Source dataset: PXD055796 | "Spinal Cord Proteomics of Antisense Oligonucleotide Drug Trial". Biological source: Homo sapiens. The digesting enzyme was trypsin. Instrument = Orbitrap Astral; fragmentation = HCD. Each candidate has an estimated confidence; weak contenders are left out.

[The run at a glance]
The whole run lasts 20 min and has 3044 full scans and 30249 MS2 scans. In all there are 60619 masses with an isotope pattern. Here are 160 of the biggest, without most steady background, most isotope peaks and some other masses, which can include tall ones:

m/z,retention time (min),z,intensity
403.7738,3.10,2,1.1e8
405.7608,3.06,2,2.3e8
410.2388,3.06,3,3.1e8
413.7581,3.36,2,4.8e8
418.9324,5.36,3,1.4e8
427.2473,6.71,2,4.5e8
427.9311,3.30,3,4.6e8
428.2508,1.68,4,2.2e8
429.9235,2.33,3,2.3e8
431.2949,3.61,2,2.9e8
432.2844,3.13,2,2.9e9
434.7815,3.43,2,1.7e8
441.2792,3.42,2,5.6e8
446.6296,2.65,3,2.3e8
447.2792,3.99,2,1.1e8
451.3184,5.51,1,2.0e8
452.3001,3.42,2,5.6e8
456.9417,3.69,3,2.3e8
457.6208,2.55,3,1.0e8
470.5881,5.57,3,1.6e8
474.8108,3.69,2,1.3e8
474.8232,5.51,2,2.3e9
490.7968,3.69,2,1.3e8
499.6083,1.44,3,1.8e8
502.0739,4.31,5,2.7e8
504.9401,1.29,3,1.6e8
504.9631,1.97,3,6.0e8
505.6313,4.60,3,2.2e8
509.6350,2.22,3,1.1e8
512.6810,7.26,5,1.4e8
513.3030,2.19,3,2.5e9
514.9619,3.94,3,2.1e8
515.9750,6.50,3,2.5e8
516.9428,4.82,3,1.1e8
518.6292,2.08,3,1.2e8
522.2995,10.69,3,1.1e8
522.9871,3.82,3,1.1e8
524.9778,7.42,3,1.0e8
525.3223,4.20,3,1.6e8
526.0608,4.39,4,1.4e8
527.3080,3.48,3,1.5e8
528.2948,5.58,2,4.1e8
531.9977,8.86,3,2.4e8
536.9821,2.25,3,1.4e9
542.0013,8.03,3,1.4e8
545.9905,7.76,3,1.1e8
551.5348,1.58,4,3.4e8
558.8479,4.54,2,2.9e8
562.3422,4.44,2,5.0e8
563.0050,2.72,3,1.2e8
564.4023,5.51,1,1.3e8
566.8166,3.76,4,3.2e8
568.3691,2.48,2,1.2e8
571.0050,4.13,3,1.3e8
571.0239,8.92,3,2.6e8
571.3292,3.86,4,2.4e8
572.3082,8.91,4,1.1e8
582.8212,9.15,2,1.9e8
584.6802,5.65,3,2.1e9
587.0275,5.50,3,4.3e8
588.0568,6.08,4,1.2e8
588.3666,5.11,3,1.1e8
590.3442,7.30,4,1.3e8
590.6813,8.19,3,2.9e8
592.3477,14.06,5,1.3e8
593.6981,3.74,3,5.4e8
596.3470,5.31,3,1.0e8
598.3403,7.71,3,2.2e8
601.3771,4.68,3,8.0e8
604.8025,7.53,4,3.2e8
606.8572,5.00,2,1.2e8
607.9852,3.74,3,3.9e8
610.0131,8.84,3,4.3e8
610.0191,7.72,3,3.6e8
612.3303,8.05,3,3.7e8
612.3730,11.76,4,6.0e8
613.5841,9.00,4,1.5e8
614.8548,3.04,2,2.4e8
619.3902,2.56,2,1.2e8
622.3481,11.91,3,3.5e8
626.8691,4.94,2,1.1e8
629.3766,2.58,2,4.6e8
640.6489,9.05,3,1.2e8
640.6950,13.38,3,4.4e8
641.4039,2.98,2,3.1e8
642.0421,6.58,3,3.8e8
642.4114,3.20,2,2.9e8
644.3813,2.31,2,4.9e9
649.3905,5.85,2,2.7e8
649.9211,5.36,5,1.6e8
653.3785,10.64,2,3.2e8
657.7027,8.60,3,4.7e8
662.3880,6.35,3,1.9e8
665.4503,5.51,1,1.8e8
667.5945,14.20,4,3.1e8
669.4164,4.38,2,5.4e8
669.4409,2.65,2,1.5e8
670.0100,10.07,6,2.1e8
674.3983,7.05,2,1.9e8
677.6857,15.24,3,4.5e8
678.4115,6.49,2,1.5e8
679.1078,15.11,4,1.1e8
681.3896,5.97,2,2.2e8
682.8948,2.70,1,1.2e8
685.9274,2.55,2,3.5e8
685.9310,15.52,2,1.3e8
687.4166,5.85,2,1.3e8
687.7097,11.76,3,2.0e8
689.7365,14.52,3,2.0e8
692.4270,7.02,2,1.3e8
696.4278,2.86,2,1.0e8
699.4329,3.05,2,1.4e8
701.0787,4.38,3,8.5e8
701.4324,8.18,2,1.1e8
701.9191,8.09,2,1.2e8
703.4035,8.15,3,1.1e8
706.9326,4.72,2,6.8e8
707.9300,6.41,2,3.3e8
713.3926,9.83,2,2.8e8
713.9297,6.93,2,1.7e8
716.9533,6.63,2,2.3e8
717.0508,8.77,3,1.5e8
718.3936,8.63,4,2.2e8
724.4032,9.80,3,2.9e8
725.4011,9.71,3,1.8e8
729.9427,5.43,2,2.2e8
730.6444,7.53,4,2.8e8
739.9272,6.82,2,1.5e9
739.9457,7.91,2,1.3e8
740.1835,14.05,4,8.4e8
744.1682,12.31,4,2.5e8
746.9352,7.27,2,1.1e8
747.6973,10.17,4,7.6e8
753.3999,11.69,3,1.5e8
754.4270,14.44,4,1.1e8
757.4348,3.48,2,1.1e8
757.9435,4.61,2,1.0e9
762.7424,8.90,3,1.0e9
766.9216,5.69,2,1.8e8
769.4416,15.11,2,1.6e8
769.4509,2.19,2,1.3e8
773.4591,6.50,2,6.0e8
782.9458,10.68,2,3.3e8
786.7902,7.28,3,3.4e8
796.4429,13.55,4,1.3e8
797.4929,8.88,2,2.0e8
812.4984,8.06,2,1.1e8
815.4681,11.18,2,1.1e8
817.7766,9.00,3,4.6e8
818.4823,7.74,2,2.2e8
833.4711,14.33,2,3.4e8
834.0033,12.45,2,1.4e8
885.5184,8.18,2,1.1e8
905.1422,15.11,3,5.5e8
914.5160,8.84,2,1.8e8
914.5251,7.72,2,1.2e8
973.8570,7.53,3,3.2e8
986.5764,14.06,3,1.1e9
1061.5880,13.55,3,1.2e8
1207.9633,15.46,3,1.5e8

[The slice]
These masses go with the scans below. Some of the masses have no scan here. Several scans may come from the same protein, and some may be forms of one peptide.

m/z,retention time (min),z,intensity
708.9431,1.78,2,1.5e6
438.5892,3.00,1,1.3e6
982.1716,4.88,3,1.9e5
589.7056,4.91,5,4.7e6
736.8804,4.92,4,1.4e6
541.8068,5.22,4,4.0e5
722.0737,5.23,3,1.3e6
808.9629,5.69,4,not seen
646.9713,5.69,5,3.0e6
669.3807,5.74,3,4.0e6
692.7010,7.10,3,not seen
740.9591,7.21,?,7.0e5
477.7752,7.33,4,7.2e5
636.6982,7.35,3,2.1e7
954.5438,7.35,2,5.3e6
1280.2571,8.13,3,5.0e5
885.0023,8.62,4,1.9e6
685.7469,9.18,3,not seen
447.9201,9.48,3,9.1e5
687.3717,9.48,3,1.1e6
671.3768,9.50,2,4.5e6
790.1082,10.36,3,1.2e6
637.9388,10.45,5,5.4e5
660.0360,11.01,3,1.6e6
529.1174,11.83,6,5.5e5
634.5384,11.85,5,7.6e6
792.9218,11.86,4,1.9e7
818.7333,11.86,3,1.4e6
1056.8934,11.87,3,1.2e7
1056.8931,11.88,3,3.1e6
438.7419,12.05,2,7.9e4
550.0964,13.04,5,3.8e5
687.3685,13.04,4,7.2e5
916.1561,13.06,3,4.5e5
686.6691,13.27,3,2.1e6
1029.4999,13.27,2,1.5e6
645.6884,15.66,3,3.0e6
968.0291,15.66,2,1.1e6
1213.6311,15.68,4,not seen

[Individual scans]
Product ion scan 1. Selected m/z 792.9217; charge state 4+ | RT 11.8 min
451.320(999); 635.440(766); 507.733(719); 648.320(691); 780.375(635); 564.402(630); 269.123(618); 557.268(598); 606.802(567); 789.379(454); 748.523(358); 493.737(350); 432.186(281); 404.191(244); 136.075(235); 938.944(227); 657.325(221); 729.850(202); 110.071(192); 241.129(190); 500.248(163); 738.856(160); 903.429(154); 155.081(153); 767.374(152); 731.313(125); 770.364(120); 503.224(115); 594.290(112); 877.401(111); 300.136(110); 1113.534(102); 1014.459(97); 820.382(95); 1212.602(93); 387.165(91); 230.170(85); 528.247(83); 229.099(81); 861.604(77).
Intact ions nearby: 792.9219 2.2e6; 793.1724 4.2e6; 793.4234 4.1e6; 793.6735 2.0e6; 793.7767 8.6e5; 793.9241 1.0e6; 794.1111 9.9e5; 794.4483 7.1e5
Peptide candidates:
  (+304.21)-EC(+57.02)PEGHVVTYTPMAPGNYLIAIK(+304.21) | 99%
Source protein: Filamin-C (FLNC, Q14315)
Fragment annotation: immonium H at 110.07; immonium Y at 136.08; int. PG at 155.08; int. PM at 229.10; int. PGN at 269.12; int. PMA at 300.14; int. PGNY at 432.19; y1 at 451.32; b6++ at 507.73; b7++ at 557.27; y2 at 564.40; b2 at 594.29; b8++ at 606.80; y3 at 635.44; b9-H2O++ at 648.32; b9++ at 657.33; b10-H2O++ at 729.85; b10++ at 738.86; y4 at 748.52; b11-H2O++ at 780.38; b11++ at 789.38; b4 at 820.38; y5 at 861.60; b5 at 877.40; b13++ at 903.43; b14++ at 938.94; b6 at 1014.46; b7 at 1113.53; b8 at 1212.60

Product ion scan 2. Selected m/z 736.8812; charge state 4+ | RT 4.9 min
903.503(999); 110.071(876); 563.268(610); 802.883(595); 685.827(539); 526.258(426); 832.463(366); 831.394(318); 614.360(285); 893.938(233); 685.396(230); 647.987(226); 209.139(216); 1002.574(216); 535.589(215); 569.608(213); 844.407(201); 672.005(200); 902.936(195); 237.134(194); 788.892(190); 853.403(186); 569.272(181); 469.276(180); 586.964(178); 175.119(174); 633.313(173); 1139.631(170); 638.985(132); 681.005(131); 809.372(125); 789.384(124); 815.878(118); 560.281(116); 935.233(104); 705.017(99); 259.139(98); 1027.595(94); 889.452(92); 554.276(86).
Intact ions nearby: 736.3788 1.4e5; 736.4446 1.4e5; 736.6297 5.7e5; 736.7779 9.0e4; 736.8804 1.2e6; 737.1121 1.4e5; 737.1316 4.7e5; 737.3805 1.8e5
Peptide candidates:
  (+304.21)-C(+57.02)TYRPAMEGPHTVHVAFAGAPITR with an M+1 precursor | 90%
Source protein: Filamin-C (FLNC, Q14315)
Fragment annotation: immonium H at 110.07; y1 at 175.12; int. VH-CO at 209.14; int. VH at 237.13; y2-NH3 at 259.14; y4-NH3 at 469.28; b11+++ at 535.59; b12+++ at 569.27; b12+++ isotope at 569.61; y6 at 614.36; b14+++ at 647.99; b15+++ at 681.01; y7 at 685.40; b9++ at 685.83; b11++ at 802.88; y8 at 832.46; b12-H2O++ at 844.41; b12++ at 853.40; b13-H2O++ at 893.94; b13++ at 902.94; y9 at 903.50; y10 at 1002.57; y11 at 1139.63

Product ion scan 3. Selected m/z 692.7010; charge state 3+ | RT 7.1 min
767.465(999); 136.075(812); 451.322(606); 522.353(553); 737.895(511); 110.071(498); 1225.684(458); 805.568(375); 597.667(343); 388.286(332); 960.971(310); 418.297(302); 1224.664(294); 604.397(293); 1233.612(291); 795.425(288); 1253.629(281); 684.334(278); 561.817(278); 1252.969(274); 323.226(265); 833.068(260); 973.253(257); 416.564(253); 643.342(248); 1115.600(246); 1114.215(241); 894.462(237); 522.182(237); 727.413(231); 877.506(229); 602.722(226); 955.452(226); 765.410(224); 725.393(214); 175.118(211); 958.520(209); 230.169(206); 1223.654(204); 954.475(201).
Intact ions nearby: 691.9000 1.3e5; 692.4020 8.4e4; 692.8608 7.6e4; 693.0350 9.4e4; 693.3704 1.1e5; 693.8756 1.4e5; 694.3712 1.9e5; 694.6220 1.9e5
Peptide candidates:
  (+304.21)-TSASTDSPWM(+15.99)GLAK(+304.21) | 60%
  something else | 40%
Source protein: Zinc finger FYVE domain-containing protein 1 (ZFYVE1, Q9HBF4), if the peptide is right
Fragment annotation: y1 at 451.32; y2 at 522.35; y7++ at 561.82; b7 at 954.48

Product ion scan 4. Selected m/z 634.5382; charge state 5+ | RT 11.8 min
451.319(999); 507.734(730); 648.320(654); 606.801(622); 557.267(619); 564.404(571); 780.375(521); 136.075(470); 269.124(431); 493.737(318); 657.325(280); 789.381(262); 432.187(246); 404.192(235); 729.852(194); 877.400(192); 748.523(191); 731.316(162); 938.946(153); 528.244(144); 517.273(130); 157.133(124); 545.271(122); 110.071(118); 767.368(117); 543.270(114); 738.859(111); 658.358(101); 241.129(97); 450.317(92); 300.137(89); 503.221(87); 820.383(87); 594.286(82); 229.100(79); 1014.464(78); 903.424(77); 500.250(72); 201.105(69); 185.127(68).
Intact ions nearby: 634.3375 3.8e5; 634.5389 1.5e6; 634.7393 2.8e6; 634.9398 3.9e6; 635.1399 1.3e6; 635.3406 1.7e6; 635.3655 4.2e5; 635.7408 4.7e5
Same neutral mass as scan 1, in a different charge state and at about the same time. Shared peaks include scan 1's b9++, b10++, b11++, b13++, b14++, y1, y2 and y4.
Peptide candidates:
  (+304.21)-EC(+57.02)PEGHVVTYTPMAPGNYLIAIK(+304.21) | 99%
Source protein: Filamin-C (FLNC, Q14315)
Fragment annotation: immonium H at 110.07; immonium Y at 136.08; int. IA-CO at 157.13; int. IA at 185.13; int. PM-CO at 201.11; int. PM at 229.10; int. PGN at 269.12; int. PMA at 300.14; int. PGNY at 432.19; y1 at 451.32; b6++ at 507.73; int. PGNYL at 545.27; b7++ at 557.27; y2 at 564.40; b2 at 594.29; b8++ at 606.80; b9-H2O++ at 648.32; b9++ at 657.33; int. PGNYLI at 658.36; b10-H2O++ at 729.85; b10++ at 738.86; y4 at 748.52; b11-H2O++ at 780.38; b11++ at 789.38; b4 at 820.38; b5 at 877.40; b13++ at 903.42; b14++ at 938.95; b6 at 1014.46

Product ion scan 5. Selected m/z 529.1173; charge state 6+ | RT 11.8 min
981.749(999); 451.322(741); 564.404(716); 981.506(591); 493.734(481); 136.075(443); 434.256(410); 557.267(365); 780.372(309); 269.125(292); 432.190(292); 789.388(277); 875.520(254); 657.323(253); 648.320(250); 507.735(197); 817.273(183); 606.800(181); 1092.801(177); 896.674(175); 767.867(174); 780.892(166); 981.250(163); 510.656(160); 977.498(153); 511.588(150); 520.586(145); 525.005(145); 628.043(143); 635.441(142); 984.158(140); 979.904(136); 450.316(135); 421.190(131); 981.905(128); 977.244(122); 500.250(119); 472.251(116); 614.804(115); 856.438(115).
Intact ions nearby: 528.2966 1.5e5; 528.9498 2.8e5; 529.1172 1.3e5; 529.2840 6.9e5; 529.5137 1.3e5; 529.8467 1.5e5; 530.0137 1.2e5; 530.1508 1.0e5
Peptide candidates:
  (+304.21)-EC(+57.02)PEGHVVTYTPMAPGNYLIAIK(+304.21) with an M+1 precursor | 90%
Source protein: Filamin-C (FLNC, Q14315)
Fragment annotation: immonium Y at 136.08; int. PGN at 269.13; int. PGNY at 432.19; b1 at 434.26; y1 at 451.32; b6++ at 507.74; b7++ at 557.27; y2 at 564.40; b8++ at 606.80; y3 at 635.44; b9-H2O++ at 648.32; b9++ at 657.32; b11-H2O++ at 780.37; b11++ at 789.39

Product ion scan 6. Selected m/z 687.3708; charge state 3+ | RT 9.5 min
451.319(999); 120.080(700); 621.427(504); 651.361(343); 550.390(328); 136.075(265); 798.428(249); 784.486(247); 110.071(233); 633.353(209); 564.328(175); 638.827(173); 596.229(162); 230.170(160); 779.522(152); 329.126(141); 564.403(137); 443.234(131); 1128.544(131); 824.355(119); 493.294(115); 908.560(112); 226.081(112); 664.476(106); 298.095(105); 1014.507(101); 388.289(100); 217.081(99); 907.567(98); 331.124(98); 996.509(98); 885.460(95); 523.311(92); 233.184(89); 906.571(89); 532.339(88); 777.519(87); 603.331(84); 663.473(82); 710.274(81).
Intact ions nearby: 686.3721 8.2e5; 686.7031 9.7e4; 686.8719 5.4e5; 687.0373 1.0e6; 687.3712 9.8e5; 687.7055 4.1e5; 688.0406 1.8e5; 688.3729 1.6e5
Peptide candidates:
  (+304.21)-TSASFSENFYGLK(+304.21) with an M+1 precursor | 90%
Fragment annotation: immonium F at 120.08; immonium Y at 136.08; int. SE at 217.08; int. SEN at 331.12; y1 at 451.32; b2 at 493.29; y6++ at 523.31; b3 at 564.33; y2 at 564.40; y3 at 621.43; b4-H2O at 633.35; b4 at 651.36; y4 at 784.49; b5 at 798.43; b6 at 885.46; b7 at 1014.51; b8 at 1128.54

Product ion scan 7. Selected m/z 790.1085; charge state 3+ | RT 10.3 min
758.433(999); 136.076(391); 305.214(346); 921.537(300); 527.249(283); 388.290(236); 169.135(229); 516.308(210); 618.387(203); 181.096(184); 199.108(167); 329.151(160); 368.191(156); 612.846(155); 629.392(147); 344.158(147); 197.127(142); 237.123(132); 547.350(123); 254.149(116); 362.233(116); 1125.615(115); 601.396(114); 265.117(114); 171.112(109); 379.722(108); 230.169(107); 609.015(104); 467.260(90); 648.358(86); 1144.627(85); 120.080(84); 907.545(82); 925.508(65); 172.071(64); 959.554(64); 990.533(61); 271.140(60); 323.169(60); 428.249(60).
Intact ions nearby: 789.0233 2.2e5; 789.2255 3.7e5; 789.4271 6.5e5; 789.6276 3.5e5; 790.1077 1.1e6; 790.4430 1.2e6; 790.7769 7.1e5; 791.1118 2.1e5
Peptide candidates:
  (+304.21)-GPGLEPVGNVANK(+304.21)PTYF | 99%
Source protein: Filamin-C (FLNC, Q14315)
Fragment annotation: immonium F at 120.08; immonium Y at 136.08; int. PV-CO at 169.14; int. GL at 171.11; int. GN at 172.07; int. PT-H2O at 181.10; int. PV at 197.13; int. PT at 199.11; int. TY-CO at 237.12; int. PVG at 254.15; int. TY at 265.12; int. VGN at 271.14; intact tag at 305.21; y2 at 329.15; b1 at 362.23; int. PVGN at 368.19; int. PVGNV at 467.26; b3 at 516.31; y4 at 527.25; int. NK(+304.21) at 547.35; a4 at 601.40; int. ANK(+304.21) at 618.39; b4 at 629.39; b5 at 758.43; b13++ at 921.54; y5 at 959.55; b9 at 1125.62; y7 at 1144.63

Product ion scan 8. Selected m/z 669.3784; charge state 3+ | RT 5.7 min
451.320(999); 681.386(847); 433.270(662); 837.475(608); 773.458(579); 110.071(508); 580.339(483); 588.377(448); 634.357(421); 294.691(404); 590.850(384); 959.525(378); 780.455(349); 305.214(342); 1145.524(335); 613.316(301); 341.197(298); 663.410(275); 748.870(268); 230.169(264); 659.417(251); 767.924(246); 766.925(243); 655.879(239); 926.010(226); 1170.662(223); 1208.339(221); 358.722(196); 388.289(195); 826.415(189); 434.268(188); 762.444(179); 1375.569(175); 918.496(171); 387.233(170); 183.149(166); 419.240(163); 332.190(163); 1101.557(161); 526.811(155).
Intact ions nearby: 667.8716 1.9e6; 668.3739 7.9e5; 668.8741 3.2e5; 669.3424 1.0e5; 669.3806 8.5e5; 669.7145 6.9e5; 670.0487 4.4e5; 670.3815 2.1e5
Peptide candidates:
  (+304.21)-QFTVGPLGEGGAHK(+304.21) | 99%
Source protein: Filamin-C (FLNC, Q14315) (or a close relative)
Fragment annotation: immonium H at 110.07; y2++ at 294.69; intact tag at 305.21; y4++ at 358.72; y5++ at 387.23; b1 at 433.27; y1 at 451.32; b2 at 580.34; y2 at 588.38; y3 at 659.42; b3 at 681.39; b4-H2O at 762.44; y5 at 773.46; b4 at 780.46; b5 at 837.48; y7 at 959.53

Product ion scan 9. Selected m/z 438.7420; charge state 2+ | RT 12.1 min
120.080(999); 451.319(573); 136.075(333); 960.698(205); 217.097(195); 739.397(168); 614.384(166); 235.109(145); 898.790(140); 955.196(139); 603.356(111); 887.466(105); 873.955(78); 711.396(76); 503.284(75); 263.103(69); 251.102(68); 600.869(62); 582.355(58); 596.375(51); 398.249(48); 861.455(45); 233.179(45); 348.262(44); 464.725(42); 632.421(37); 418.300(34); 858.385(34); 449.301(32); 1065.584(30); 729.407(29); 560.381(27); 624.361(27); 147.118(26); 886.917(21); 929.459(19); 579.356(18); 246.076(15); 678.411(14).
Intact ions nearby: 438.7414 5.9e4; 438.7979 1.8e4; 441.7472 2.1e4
Peptide candidates: unidentified

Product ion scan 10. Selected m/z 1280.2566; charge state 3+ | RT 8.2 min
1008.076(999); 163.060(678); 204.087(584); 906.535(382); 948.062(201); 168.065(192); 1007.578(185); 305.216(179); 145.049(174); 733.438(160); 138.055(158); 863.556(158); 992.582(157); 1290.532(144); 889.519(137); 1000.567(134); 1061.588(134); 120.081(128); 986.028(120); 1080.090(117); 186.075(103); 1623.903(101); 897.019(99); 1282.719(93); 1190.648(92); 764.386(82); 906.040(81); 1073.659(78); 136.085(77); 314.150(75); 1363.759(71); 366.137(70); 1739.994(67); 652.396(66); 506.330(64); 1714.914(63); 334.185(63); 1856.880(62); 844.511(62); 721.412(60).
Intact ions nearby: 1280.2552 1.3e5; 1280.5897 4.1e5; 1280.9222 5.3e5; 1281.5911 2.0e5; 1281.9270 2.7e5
Peptide candidates:
  (+304.21)-SLEVLN(+2026.69)LSSNK(+304.21) | 90%
Source protein: Oligodendrocyte-myelin glycoprotein (OMG, P23515)
Fragment annotation: HexNAc fragment at 138.06; HexNAc-2H2O at 168.07; HexNAc-H2O at 186.08; HexNAc at 204.09; intact tag at 305.22; HexHexNAc at 366.14; y3 at 652.40; y4-H2O at 721.41; b4 at 733.44; Y0++ at 906.54; Y1++ at 1008.08; b7 at 1073.66; Y3++ at 1190.65

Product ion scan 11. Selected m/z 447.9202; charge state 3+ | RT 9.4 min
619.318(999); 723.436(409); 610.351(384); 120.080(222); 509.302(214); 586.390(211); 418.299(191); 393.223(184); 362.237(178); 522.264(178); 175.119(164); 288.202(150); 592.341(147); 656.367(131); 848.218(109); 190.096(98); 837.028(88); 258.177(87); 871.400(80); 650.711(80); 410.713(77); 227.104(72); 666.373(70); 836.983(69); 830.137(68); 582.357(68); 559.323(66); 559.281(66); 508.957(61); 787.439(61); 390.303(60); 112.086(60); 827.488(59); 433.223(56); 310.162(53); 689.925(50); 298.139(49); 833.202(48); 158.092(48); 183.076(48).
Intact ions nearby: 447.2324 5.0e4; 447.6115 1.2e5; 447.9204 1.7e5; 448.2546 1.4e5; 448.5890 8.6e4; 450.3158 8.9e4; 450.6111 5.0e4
Peptide candidates:
  (+304.21)-GFTIPEAFR | 99%
Source protein: Chloride intracellular channel protein 1 (CLIC1, O00299)
Fragment annotation: immonium R-NH3 at 112.09; immonium F at 120.08; y1-NH3 at 158.09; y1 at 175.12; int. PE at 227.10; int. PEA at 298.14; y5++ at 310.16; b1 at 362.24; y3 at 393.22; b2 at 509.30; y4 at 522.26; a3 at 582.36; b3-H2O at 592.34; b3 at 610.35; y5 at 619.32; b4 at 723.44

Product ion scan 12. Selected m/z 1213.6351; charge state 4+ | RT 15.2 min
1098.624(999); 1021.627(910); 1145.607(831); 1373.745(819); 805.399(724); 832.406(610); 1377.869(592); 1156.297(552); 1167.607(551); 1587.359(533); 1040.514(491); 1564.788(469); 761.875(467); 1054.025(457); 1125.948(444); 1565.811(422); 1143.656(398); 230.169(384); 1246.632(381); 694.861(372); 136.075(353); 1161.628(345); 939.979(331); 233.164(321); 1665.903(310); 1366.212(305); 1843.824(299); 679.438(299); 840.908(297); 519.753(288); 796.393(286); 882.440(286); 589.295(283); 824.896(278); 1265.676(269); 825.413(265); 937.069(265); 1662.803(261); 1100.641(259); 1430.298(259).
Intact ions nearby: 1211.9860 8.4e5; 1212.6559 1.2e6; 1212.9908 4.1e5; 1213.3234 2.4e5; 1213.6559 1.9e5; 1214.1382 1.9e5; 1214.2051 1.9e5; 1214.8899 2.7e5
Peptide candidates:
  (+304.21)-IDSYQEPFTHSAPESIPDTFEDAVNILK(+304.21)PSTIIGVAGAGR | 60%
  something else | 40%
Source protein: NAD-dependent malic enzyme, mitochondrial (ME2, P23368), if the peptide is right
Fragment annotation: immonium Y at 136.08; b10++ at 761.88; b11-H2O++ at 796.39; b11++ at 805.40; b12-NH3++ at 832.41; b12++ at 840.91; b6 at 1040.51; b16++ at 1054.03; y12 at 1098.62; y31+++ at 1156.30; b12-H2O at 1662.80

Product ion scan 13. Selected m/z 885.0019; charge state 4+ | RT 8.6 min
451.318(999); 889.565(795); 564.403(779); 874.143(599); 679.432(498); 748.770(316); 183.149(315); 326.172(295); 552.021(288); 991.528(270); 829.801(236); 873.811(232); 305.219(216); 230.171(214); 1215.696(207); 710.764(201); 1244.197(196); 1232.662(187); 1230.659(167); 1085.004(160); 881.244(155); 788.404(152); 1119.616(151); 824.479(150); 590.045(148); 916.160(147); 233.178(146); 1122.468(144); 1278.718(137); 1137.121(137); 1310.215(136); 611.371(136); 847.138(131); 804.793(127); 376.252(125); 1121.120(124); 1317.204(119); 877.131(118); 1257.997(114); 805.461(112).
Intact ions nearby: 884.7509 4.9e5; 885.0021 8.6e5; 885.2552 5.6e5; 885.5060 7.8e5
Peptide candidates:
  (+304.21)-AAGK(+304.21)GDLK(+304.21)LYAQDADGC(+57.02)PIDIK(+304.21) with an M+1 precursor | 90%
Source protein: Filamin-C (FLNC, Q14315)
Fragment annotation: int. PID at 326.17; b1 at 376.25; y1 at 451.32; b8+++ at 552.02; y2 at 564.40; b7++ at 611.37; y3 at 679.43; b13+++ at 748.77; b16+++ at 829.80; y5 at 889.57; b20+++ at 991.53; b15++ at 1215.70; b16++ at 1244.20

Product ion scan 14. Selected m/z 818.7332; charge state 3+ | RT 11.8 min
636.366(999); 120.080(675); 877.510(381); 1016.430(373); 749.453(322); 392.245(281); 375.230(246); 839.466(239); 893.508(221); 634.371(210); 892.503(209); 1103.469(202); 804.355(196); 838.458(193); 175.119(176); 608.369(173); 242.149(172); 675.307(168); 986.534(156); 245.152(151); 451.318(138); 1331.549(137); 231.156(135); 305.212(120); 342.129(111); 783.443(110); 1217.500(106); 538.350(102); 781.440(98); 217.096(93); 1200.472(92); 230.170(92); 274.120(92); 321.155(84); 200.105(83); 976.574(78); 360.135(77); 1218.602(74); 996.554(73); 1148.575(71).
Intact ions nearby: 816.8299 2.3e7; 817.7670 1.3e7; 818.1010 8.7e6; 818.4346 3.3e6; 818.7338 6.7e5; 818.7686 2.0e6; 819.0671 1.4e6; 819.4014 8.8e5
Peptide candidates:
  (+304.21)-SPFLQVFNNSPDESSYYR | 99%
Source protein: Protein transport protein Sec23B (SEC23B, Q15437)
Fragment annotation: immonium F at 120.08; y1 at 175.12; int. LQ at 242.15; intact tag at 305.21; y2-NH3 at 321.16; int. PDE at 342.13; b1 at 392.25; a3 at 608.37; b3 at 636.37; y5 at 675.31; b4 at 749.45; y6 at 804.36; b5 at 877.51; b6 at 976.57; y8 at 1016.43; y9 at 1103.47; y10-NH3 at 1200.47; y10 at 1217.50; y11 at 1331.55
Probable second peptide in the scan: (+304.21)-LTDFGFC(+57.02)AQITPEQSK(+304.21) [z=3] - y1 at 451.32; y2 at 538.35; b3 at 634.37; b4 at 781.44; b5 at 838.46; y5 at 892.50

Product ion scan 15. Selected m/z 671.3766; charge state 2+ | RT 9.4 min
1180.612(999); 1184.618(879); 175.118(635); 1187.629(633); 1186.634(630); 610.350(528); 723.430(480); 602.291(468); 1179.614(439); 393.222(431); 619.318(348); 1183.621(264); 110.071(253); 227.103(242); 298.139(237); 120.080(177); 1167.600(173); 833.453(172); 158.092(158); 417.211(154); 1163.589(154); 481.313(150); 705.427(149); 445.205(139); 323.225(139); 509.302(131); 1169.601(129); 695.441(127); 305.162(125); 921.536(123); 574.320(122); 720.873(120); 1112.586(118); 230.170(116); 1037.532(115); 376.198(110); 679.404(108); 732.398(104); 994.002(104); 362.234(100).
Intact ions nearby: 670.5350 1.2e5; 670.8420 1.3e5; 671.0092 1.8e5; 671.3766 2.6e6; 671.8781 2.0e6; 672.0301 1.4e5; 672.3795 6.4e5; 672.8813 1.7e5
The same neutral mass as scan 11, at another charge and at about the same time. The peaks in common include scan 11's b1, b2, b3, b4, y1, y3 and y5.
Peptide candidates:
  (+304.21)-GFTIPEAFR | 99%
Source protein: Chloride intracellular channel protein 1 (CLIC1, O00299)
Fragment annotation: immonium F at 120.08; y1-NH3 at 158.09; y1 at 175.12; int. PEA at 298.14; y2-NH3 at 305.16; b1 at 362.23; y3-NH3 at 376.20; y3 at 393.22; int. PEAF at 445.21; a2 at 481.31; b2 at 509.30; y5-NH3 at 602.29; b3 at 610.35; y5 at 619.32; a4 at 695.44; b4-H2O at 705.43; b4 at 723.43; y6 at 732.40; y7 at 833.45

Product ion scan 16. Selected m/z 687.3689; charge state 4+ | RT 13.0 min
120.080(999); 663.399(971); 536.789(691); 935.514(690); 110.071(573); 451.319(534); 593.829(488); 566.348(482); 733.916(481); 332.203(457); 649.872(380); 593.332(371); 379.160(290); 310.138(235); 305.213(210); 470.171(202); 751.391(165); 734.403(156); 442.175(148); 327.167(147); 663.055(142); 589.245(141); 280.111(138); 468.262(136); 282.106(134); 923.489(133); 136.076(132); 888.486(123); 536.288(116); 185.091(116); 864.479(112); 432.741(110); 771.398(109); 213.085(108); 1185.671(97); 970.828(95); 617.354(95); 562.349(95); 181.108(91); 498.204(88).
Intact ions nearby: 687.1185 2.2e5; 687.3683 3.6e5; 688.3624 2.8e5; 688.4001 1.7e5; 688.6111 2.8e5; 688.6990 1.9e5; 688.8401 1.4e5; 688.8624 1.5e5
Peptide candidates:
  (+304.21)-DSPFIAHILPAPPDC(+57.02)FPDK(+304.21) with an M+1 precursor | 99%
Source protein: Filamin-C (FLNC, Q14315)
Fragment annotation: immonium H at 110.07; immonium F at 120.08; int. SP at 185.09; int. PD at 213.09; intact tag at 305.21; int. PPD at 310.14; y3++ at 332.20; y1 at 451.32; int. PPDC(+57.02) at 470.17; y16++++ at 536.29; b7++ at 536.79; y2 at 566.35; b8++ at 593.33; b8++ isotope at 593.83; b9++ at 649.87; y3 at 663.40; b11++ at 733.92; b4 at 751.39; b5 at 864.48; b14++ at 888.49; b6 at 935.51

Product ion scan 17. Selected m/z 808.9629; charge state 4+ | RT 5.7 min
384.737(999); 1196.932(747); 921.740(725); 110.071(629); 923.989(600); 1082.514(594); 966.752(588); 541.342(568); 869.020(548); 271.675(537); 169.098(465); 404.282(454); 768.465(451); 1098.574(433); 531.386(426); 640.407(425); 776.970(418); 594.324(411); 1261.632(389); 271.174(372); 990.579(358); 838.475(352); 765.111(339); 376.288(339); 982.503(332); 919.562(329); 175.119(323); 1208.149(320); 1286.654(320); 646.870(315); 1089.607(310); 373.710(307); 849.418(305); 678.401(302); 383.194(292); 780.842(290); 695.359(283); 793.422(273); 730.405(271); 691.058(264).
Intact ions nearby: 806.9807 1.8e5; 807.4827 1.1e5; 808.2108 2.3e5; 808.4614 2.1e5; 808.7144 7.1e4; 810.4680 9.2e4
Peptide candidates:
  (+304.21)-VHVQPAVDTSGVK(+304.21)VSGPGVEPHGVLR with an M+3 precursor | 60%
  something else | 40%
Source protein: Filamin-C (FLNC, Q14315), if the peptide is right
Fragment annotation: immonium H at 110.07; y1 at 175.12; b2++ at 271.17; b2++ isotope at 271.68; a1 at 376.29; int. PAVD at 383.19; b4++ at 384.74; b1 at 404.28; b2 at 541.34; b3 at 640.41; y6 at 678.40; b4 at 768.47; y19-NH3++ at 1089.61

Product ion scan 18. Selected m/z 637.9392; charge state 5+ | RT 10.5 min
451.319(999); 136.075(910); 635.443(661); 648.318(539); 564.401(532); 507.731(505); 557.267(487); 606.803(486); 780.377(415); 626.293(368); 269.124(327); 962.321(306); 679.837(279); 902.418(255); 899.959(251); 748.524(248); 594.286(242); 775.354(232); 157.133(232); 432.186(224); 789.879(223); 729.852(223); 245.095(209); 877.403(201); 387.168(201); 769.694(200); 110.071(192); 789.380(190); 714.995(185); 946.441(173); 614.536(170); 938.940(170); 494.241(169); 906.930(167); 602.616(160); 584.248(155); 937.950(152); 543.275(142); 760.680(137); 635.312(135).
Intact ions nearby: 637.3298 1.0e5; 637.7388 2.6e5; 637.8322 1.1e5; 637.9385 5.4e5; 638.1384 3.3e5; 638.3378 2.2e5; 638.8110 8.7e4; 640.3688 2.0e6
Peptide candidates:
  (+304.21)-EC(+57.02)PEGHVVTYTPMAP(+15.99)GNYLIAIK(+304.21) with an M+1 precursor | 85%
  (+304.21)-EC(+57.02)PEGHVVTYTPM(+15.99)APGNYLIAIK(+304.21) with an M+1 precursor | 10%
The peaks do not settle the modification site.
Source protein: Filamin-C (FLNC, Q14315)
Fragment annotation (first sequence): immonium H at 110.07; immonium Y at 136.08; y1 at 451.32; b6++ at 507.73; b7++ at 557.27; y2 at 564.40; int. PMAP(+15.99)GN at 584.25; b2 at 594.29; b8++ at 606.80; y3 at 635.44; b9-H2O++ at 648.32; b10-H2O++ at 729.85; y4 at 748.52; b11-H2O++ at 780.38; b11++ at 789.38; b11++ isotope at 789.88; b5 at 877.40; b14++ at 938.94

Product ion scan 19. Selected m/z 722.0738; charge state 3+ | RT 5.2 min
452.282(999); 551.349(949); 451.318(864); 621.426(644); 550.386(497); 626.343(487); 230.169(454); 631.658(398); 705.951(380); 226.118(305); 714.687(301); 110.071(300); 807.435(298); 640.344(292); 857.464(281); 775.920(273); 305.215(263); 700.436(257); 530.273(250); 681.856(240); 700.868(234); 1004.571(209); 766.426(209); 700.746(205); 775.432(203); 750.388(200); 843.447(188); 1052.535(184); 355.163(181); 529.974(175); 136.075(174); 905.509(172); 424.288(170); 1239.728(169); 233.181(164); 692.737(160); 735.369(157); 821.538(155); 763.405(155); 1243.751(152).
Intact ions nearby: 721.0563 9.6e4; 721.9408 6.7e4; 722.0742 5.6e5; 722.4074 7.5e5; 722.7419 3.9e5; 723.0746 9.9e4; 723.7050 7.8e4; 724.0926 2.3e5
Peptide candidates:
  (+304.21)-FVPQEM(+15.99)GPHTVAVK(+304.21) | 99%
Source protein: Filamin-C (FLNC, Q14315)
Fragment annotation: immonium H at 110.07; int. PQ at 226.12; intact tag at 305.22; int. PQE at 355.16; a1 at 424.29; y1 at 451.32; b1 at 452.28; y2 at 550.39; b2 at 551.35; y3 at 621.43; y11-NH3++ at 750.39; y12-CH4SO++ at 775.43; y12++ at 807.44; y5 at 821.54; b5 at 905.51; b6 at 1052.54

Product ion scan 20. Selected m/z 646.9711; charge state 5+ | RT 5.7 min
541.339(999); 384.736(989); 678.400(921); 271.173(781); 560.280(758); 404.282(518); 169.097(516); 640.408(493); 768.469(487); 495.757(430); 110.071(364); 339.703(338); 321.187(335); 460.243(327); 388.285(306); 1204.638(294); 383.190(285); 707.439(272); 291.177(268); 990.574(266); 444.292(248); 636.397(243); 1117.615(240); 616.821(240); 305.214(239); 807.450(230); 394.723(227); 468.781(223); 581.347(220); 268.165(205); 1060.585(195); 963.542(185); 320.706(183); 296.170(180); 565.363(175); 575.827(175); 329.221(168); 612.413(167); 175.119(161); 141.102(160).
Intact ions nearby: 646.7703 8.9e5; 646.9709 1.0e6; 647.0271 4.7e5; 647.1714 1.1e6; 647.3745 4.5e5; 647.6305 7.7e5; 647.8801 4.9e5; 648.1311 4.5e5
Peptide candidates:
  (+304.21)-VHVQPAVDTSGVK(+304.21)VSGPGVEPHGVLR with an M+1 precursor | 99%
Source protein: Filamin-C (FLNC, Q14315)
Fragment annotation: immonium H at 110.07; int. PA-CO at 141.10; int. PA at 169.10; y1 at 175.12; int. PAV at 268.17; b2++ at 271.17; y5++ at 291.18; intact tag at 305.21; b3++ at 320.71; y6++ at 339.70; int. PAVD at 383.19; b4++ at 384.74; b1 at 404.28; y4 at 444.29; b6++ at 468.78; b2 at 541.34; b8++ at 575.83; y5 at 581.35; a3 at 612.41; b3 at 640.41; y6 at 678.40; b4 at 768.47; y7 at 807.45; y9 at 963.54; y10 at 1060.59; y11 at 1117.62; y12 at 1204.64

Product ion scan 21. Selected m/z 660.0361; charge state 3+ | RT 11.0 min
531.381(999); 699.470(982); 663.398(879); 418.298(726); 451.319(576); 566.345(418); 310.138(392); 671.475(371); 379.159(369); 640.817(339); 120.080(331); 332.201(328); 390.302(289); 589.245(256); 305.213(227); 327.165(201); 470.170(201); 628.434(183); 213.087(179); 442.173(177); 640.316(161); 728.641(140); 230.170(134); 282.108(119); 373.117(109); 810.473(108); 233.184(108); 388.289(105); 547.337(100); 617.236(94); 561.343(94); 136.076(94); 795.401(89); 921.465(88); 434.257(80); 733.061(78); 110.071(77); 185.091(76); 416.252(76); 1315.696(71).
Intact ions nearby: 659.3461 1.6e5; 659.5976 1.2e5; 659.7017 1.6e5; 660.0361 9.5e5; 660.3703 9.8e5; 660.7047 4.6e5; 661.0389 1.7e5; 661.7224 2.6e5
Peptide candidates:
  (+304.21)-ILPAPPDC(+57.02)FPDK(+304.21) | 99%
Source protein: Filamin-C (FLNC, Q14315)
Fragment annotation: immonium F at 120.08; int. PD-CO at 185.09; int. PD at 213.09; intact tag at 305.21; int. PPD at 310.14; y3++ at 332.20; int. PDC(+57.02) at 373.12; a1 at 390.30; b1 at 418.30; y1 at 451.32; int. PPDC(+57.02) at 470.17; b2 at 531.38; y2 at 566.35; int. PPDC(+57.02)F at 617.24; b3 at 628.43; y8++ at 640.32; y3 at 663.40; a4 at 671.48; b4 at 699.47; y4 at 810.47; b9 at 1315.70

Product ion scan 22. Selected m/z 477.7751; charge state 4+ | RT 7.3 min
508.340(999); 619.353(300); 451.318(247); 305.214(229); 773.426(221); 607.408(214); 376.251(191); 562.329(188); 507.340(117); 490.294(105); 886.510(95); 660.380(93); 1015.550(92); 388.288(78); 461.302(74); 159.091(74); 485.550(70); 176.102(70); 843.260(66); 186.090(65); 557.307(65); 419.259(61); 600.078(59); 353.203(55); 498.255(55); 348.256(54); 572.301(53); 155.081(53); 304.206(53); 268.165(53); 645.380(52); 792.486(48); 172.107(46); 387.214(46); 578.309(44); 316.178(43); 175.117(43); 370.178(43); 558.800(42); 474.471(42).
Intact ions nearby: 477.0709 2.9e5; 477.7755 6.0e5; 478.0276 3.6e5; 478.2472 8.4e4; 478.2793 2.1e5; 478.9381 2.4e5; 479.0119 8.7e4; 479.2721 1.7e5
Peptide candidates:
  (+304.21)-AWGPGLETGQVGK(+304.21) | 99%
Source protein: Filamin-C (FLNC, Q14315)
Fragment annotation: int. GP at 155.08; immonium W at 159.09; int. PGL at 268.17; y3++ at 304.21; intact tag at 305.21; a1 at 348.26; b1 at 376.25; y1 at 451.32; int. PGLET at 498.26; y2 at 508.34; b2 at 562.33; y3 at 607.41; b3 at 619.35; b5 at 773.43; y5 at 792.49; b6 at 886.51; b7 at 1015.55

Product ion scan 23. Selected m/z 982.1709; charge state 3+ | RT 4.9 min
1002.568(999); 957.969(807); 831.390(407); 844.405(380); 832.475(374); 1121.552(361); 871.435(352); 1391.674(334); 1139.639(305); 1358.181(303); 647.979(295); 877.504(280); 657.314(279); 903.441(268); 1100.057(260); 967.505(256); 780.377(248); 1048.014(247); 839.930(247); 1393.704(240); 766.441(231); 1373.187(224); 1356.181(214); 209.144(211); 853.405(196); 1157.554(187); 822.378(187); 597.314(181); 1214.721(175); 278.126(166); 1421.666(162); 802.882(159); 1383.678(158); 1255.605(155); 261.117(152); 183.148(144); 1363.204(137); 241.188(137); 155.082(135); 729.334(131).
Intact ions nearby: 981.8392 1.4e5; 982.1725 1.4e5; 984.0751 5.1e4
Peptide candidates:
  (+304.21)-C(+57.02)TYRPAMEGPHTVHVAFAGAPITR with an M+1 precursor | 90%
Source protein: Filamin-C (FLNC, Q14315)
Fragment annotation: b8++ at 657.31; b11++ at 802.88; b12-H2O++ at 844.41; b12++ at 853.41; y10 at 1002.57; b16-NH3++ at 1048.01; b17-NH3++ at 1121.55

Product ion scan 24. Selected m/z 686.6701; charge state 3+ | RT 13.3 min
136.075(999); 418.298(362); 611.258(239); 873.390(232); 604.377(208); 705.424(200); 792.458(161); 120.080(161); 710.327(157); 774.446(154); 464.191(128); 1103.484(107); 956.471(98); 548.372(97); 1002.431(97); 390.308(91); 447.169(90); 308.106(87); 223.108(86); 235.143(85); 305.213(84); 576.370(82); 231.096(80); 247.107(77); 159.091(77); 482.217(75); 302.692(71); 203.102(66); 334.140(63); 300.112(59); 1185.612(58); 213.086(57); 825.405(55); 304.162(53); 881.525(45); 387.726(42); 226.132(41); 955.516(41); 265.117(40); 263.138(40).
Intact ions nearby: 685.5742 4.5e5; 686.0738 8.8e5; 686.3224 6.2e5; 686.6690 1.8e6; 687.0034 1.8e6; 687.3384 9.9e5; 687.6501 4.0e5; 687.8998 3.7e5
Peptide candidates:
  (+304.21)-IWTSYTEYVFC(+57.02)RE | 99%
Source protein: BTB/POZ domain-containing protein KCTD12 (KCTD12, Q96CX2)
Fragment annotation: immonium F at 120.08; immonium Y at 136.08; immonium W at 159.09; int. TE-CO at 203.10; int. TE-H2O at 213.09; int. TE at 231.10; int. YV-CO at 235.14; int. YT-H2O at 247.11; int. YV at 263.14; int. YT at 265.12; y2 at 304.16; intact tag at 305.21; int. FC(+57.02) at 308.11; b1 at 418.30; y3-NH3 at 447.17; y3 at 464.19; b2 at 604.38; y4 at 611.26; b3 at 705.42; y5 at 710.33; b4-H2O at 774.45; b4 at 792.46; y6 at 873.39; b5 at 955.52; y7 at 1002.43; y8 at 1103.48; b7 at 1185.61

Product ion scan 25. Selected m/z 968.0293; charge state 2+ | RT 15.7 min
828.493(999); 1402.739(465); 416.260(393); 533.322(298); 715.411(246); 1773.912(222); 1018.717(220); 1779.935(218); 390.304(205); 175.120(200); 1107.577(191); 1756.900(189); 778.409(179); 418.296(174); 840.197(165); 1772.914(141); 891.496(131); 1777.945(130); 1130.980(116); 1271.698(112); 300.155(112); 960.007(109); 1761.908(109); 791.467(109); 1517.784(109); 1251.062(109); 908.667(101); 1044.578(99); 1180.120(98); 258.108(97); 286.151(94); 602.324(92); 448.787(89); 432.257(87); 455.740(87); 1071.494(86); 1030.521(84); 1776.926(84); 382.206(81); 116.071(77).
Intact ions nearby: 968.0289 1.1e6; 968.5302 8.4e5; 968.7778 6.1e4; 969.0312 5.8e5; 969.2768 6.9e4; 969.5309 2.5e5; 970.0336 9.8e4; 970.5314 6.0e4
Peptide candidates:
  (+304.21)-IDMNLTDLLGELQR | 99%
Source protein: Protein transport protein Sec23B (SEC23B, Q15437) (or a close relative)
Fragment annotation: y1 at 175.12; y2-NH3 at 286.15; int. LGE at 300.16; a1 at 390.30; y3 at 416.26; b1 at 418.30; b2 at 533.32; y5 at 602.32; y6 at 715.41; b4 at 778.41; y7 at 828.49; b5 at 891.50; y9 at 1044.58; b7 at 1107.58; y11 at 1271.70; y12 at 1402.74; y13 at 1517.78

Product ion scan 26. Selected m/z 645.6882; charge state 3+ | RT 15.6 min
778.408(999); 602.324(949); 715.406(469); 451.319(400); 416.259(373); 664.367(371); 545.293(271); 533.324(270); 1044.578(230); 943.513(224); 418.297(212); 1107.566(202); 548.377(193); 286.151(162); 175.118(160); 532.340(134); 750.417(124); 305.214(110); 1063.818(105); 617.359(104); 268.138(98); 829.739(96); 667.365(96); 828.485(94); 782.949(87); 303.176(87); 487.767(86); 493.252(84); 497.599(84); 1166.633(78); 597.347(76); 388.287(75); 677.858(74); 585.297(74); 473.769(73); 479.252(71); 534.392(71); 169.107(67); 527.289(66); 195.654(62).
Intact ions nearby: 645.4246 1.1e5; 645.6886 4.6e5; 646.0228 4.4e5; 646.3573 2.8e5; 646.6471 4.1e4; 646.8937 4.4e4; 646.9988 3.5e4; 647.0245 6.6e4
Same neutral mass as scan 25, at another charge and at about the same time. Shared peaks include that scan's b4, b7, y1, y3, y5, y6, y7 and y9.
Peptide candidates:
  (+304.21)-IDMNLTDLLGELQR | 99%
Source protein: Protein transport protein Sec23B (SEC23B, Q15437) (or a close relative)
Fragment annotation: y1 at 175.12; y2-NH3 at 286.15; y2 at 303.18; intact tag at 305.21; y3 at 416.26; b1 at 418.30; y4-H2O at 527.29; b2 at 533.32; y5-NH3 at 585.30; y5 at 602.32; b3 at 664.37; y6 at 715.41; b4 at 778.41; y7 at 828.49; y8 at 943.51; y9 at 1044.58; b7 at 1107.57

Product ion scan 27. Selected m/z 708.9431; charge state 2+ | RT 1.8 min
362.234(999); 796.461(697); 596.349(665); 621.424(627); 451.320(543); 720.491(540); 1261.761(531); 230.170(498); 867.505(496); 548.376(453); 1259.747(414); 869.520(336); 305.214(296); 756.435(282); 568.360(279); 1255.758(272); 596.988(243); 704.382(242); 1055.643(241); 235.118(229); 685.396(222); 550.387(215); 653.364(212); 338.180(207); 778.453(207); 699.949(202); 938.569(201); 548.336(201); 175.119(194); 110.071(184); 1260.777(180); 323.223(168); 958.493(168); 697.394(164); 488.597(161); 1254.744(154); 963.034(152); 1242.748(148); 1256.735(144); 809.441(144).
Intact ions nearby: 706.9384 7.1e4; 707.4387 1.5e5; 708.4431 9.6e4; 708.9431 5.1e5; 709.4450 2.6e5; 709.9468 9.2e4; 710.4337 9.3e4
Against scan 19, the neutral mass is about 747.33 Da lighter. The peaks in common include that scan's y1, y2 and y3.
Peptide candidates:
  (+304.21)-GPHTVAVK(+304.21) | 99%
Source protein: Filamin-C (FLNC, Q14315)
Fragment annotation: immonium H at 110.07; int. PH at 235.12; intact tag at 305.21; int. HTV at 338.18; b1 at 362.23; y1 at 451.32; y2 at 550.39; a3 at 568.36; b3 at 596.35; y3 at 621.42; b4 at 697.39; prec-H2O++ at 699.95; y4 at 720.49; b5-H2O at 778.45; b5 at 796.46; b6 at 867.51; y7 at 1055.64

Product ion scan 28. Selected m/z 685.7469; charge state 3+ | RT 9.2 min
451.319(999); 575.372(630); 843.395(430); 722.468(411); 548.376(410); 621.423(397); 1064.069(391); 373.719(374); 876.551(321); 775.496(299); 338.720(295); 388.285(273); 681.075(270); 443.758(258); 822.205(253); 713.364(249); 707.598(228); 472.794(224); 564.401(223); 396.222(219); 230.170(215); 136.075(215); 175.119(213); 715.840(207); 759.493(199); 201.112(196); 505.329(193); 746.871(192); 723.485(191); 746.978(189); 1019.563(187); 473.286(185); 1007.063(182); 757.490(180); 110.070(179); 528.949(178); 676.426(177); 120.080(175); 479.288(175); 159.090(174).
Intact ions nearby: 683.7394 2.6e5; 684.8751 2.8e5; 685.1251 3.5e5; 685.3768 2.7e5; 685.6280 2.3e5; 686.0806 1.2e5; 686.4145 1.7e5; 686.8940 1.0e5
Peptide candidates:
  (+304.21)-R(+0.98)LTVTSLQETGLK(+304.21) | 90%
Source protein: Filamin-C (FLNC, Q14315)
Fragment annotation: b3++ at 338.72; y1 at 451.32; b6-H2O++ at 473.29; y2 at 564.40; y3 at 621.42; b3 at 676.43; y4 at 722.47; b4-H2O at 757.49; b4 at 775.50; b5 at 876.55

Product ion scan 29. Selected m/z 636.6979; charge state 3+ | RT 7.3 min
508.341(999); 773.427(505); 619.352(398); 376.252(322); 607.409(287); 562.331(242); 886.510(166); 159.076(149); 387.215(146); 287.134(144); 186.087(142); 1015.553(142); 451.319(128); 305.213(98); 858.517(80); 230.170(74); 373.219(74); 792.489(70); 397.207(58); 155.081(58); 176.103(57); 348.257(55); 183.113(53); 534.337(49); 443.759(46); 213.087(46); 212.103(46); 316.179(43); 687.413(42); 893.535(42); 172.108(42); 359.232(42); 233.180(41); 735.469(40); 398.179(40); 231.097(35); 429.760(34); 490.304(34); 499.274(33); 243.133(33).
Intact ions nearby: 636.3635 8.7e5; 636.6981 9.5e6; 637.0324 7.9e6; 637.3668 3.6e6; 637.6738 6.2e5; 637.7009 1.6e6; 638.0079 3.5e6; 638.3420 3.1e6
Same neutral mass as scan 22, in a different charge state and at about the same time. Shared peaks include scan 22's b3, b5, b6, b7, y1, y2, y3 and y5.
Peptide candidates:
  (+304.21)-AWGPGLETGQVGK(+304.21) | 99%
Source protein: Filamin-C (FLNC, Q14315)
Fragment annotation: int. GP at 155.08; int. TG at 159.08; int. GQ at 186.09; int. GPG at 212.10; int. ET-H2O at 213.09; int. ET at 231.10; int. LE at 243.13; int. TGQ at 287.13; intact tag at 305.21; a1 at 348.26; b1 at 376.25; int. PGLE at 397.21; y1 at 451.32; y2 at 508.34; a2 at 534.34; b2 at 562.33; y3 at 607.41; b3 at 619.35; y4 at 735.47; b5 at 773.43; y5 at 792.49; a6 at 858.52; b6 at 886.51; y6 at 893.54; b7 at 1015.55

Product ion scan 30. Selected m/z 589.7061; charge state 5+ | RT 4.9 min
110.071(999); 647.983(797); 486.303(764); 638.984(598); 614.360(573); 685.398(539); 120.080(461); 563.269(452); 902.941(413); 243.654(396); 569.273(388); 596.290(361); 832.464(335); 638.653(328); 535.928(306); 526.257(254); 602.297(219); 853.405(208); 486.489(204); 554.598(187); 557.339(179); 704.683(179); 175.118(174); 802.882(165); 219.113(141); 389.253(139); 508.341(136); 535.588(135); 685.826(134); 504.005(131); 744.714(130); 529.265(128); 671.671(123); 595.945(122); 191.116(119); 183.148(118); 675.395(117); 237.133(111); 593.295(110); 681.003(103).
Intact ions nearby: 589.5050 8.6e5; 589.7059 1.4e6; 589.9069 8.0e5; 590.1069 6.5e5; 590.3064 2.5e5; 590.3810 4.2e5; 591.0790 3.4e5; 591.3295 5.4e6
Peptide candidates:
  (+304.21)-C(+57.02)TYRPAMEGPHTVHVAFAGAPITR with an M+1 precursor | 99%
Source protein: Filamin-C (FLNC, Q14315)
Fragment annotation: immonium H at 110.07; immonium F at 120.08; y1 at 175.12; int. AF-CO at 191.12; int. AF at 219.11; int. VH at 237.13; y4++ at 243.65; y3 at 389.25; y4 at 486.30; b11+++ at 535.59; y5 at 557.34; b12+++ at 569.27; b13+++ at 602.30; y6 at 614.36; b14+++ at 647.98; b15+++ at 681.00; y7 at 685.40; b9++ at 685.83; b16+++ at 704.68; b11++ at 802.88; y8 at 832.46; b12++ at 853.41; b13++ at 902.94

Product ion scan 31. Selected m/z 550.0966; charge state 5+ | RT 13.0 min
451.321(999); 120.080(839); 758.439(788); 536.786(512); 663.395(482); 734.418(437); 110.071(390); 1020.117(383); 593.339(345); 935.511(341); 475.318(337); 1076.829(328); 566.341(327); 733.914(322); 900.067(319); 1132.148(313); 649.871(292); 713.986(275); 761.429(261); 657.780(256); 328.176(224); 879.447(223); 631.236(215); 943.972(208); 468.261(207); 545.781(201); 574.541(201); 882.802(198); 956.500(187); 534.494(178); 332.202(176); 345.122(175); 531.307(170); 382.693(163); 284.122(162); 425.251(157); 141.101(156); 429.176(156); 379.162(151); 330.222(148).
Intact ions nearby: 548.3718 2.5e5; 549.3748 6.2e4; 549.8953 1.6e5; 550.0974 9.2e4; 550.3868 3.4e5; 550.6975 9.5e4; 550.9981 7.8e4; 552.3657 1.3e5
Peptide candidates:
  (+304.21)-DSPFIAHILPAPPDC(+57.02)FPDK(+304.21) with an M+1 precursor | 90%
Source protein: Filamin-C (FLNC, Q14315)
Fragment annotation: immonium H at 110.07; immonium F at 120.08; y3++ at 332.20; y1 at 451.32; b7++ at 536.79; y2 at 566.34; b8++ at 593.34; b9++ at 649.87; y3 at 663.40; b11++ at 733.91; b11++ isotope at 734.42; b6 at 935.51

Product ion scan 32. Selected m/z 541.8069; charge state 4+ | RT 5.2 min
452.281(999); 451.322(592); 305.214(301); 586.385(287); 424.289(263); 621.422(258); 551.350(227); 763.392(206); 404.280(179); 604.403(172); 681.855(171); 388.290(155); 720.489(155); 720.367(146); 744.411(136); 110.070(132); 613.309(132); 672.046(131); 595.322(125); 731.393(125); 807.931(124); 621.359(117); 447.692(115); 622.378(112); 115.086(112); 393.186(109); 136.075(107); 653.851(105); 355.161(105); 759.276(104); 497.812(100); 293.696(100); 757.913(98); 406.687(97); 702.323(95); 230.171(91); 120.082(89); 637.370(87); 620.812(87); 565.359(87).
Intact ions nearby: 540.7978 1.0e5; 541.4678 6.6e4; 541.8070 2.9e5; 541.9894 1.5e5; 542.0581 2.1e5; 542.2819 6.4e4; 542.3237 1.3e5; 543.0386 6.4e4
The same neutral mass as scan 19, in a different charge state and at about the same time. Shared peaks include that scan's b1, b2, y1 and y3.
Peptide candidates:
  (+304.21)-FVPQEM(+15.99)GPHTVAVK(+304.21) | 90%
Source protein: Filamin-C (FLNC, Q14315)
Fragment annotation: immonium H at 110.07; immonium F at 120.08; intact tag at 305.21; int. PQE at 355.16; int. GPHT at 393.19; a1 at 424.29; y1 at 451.32; b1 at 452.28; b2 at 551.35; y3-NH3 at 604.40; y9-H2O++ at 621.36; y3 at 621.42; y4 at 720.49; b11-H2O++ at 763.39

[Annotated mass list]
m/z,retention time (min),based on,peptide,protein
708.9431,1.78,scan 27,(+304.21)-GPHTVAVK(+304.21),FLNC
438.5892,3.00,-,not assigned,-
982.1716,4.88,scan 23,(+304.21)-C(+57.02)TYRPAMEGPHTVHVAFAGAPITR with an M+1 precursor,FLNC
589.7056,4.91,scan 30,(+304.21)-C(+57.02)TYRPAMEGPHTVHVAFAGAPITR with an M+1 precursor,FLNC
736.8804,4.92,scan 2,(+304.21)-C(+57.02)TYRPAMEGPHTVHVAFAGAPITR with an M+1 precursor,FLNC
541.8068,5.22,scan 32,(+304.21)-FVPQEM(+15.99)GPHTVAVK(+304.21),FLNC
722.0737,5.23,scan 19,(+304.21)-FVPQEM(+15.99)GPHTVAVK(+304.21),FLNC
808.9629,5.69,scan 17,(+304.21)-VHVQPAVDTSGVK(+304.21)VSGPGVEPHGVLR with an M+3 precursor (uncertain),"FLNC, if the peptide is right"
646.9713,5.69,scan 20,(+304.21)-VHVQPAVDTSGVK(+304.21)VSGPGVEPHGVLR with an M+1 precursor,FLNC
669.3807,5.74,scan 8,(+304.21)-QFTVGPLGEGGAHK(+304.21),FLNC (or a close relative)
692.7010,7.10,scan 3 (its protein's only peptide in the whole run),(+304.21)-TSASTDSPWM(+15.99)GLAK(+304.21) (uncertain),"ZFYVE1, if the peptide is right (rests on one peptide)"
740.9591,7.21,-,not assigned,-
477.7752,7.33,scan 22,(+304.21)-AWGPGLETGQVGK(+304.21),FLNC
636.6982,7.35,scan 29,(+304.21)-AWGPGLETGQVGK(+304.21),FLNC
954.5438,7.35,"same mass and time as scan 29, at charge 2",(+304.21)-AWGPGLETGQVGK(+304.21),FLNC
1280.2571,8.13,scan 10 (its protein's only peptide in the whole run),(+304.21)-SLEVLN(+2026.69)LSSNK(+304.21),OMG (rests on one peptide)
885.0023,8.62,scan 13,(+304.21)-AAGK(+304.21)GDLK(+304.21)LYAQDADGC(+57.02)PIDIK(+304.21) with an M+1 precursor,FLNC
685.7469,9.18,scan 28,(+304.21)-R(+0.98)LTVTSLQETGLK(+304.21),FLNC
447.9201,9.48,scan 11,(+304.21)-GFTIPEAFR,CLIC1
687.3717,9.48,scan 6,(+304.21)-TSASFSENFYGLK(+304.21) with an M+1 precursor,-
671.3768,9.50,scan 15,(+304.21)-GFTIPEAFR,CLIC1
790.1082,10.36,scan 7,(+304.21)-GPGLEPVGNVANK(+304.21)PTYF,FLNC
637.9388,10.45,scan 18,(+304.21)-EC(+57.02)PEGHVVTYTPMAP(+15.99)GNYLIAIK(+304.21) with an M+1 precursor (site uncertain),FLNC
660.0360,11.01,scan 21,(+304.21)-ILPAPPDC(+57.02)FPDK(+304.21),FLNC
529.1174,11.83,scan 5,(+304.21)-EC(+57.02)PEGHVVTYTPMAPGNYLIAIK(+304.21) with an M+1 precursor,FLNC
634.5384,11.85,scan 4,(+304.21)-EC(+57.02)PEGHVVTYTPMAPGNYLIAIK(+304.21),FLNC
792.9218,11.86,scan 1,(+304.21)-EC(+57.02)PEGHVVTYTPMAPGNYLIAIK(+304.21),FLNC
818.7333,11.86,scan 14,(+304.21)-SPFLQVFNNSPDESSYYR,SEC23B
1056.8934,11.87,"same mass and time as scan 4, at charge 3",(+304.21)-EC(+57.02)PEGHVVTYTPMAPGNYLIAIK(+304.21),FLNC
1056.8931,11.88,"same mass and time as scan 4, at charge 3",(+304.21)-EC(+57.02)PEGHVVTYTPMAPGNYLIAIK(+304.21),FLNC
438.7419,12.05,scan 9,not assigned,-
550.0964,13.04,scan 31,(+304.21)-DSPFIAHILPAPPDC(+57.02)FPDK(+304.21) with an M+1 precursor,FLNC
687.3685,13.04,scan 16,(+304.21)-DSPFIAHILPAPPDC(+57.02)FPDK(+304.21) with an M+1 precursor,FLNC
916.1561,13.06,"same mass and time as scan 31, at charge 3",(+304.21)-DSPFIAHILPAPPDC(+57.02)FPDK(+304.21) with an M+1 precursor,FLNC
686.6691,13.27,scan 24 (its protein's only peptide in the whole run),(+304.21)-IWTSYTEYVFC(+57.02)RE,KCTD12 (rests on one peptide)
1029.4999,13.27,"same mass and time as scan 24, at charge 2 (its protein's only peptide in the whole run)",(+304.21)-IWTSYTEYVFC(+57.02)RE,KCTD12 (rests on one peptide)
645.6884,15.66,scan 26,(+304.21)-IDMNLTDLLGELQR,SEC23B (or a close relative)
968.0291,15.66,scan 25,(+304.21)-IDMNLTDLLGELQR,SEC23B (or a close relative)
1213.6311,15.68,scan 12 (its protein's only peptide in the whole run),(+304.21)-IDSYQEPFTHSAPESIPDTFEDAVNILK(+304.21)PSTIIGVAGAGR (uncertain),"ME2, if the peptide is right (rests on one peptide)"

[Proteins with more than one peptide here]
- Scans 1, 2, 4, 5, 7, 8, 13, 16, 18, 19, 20, 21, 22, 23, 27, 28, 29, 30, 31 and 32: 12 peptides of Filamin-C (FLNC, Q14315). These scans cover residues 382-398, 438-461, 576-588, 651-669, 696-717, 1242-1267, 2278-2291, 2303-2316, 2410-2422 and 2554-2576 of its 2725 residues. 1 of the peptides could also come from a close relative. Scan 17 may belong here too.
- Scans 14, 25 and 26: 2 peptides of Protein transport protein Sec23B (SEC23B, Q15437). These scans cover residues 238-251 and 589-606 of its 767 residues. 1 of the peptides could also come from a close relative.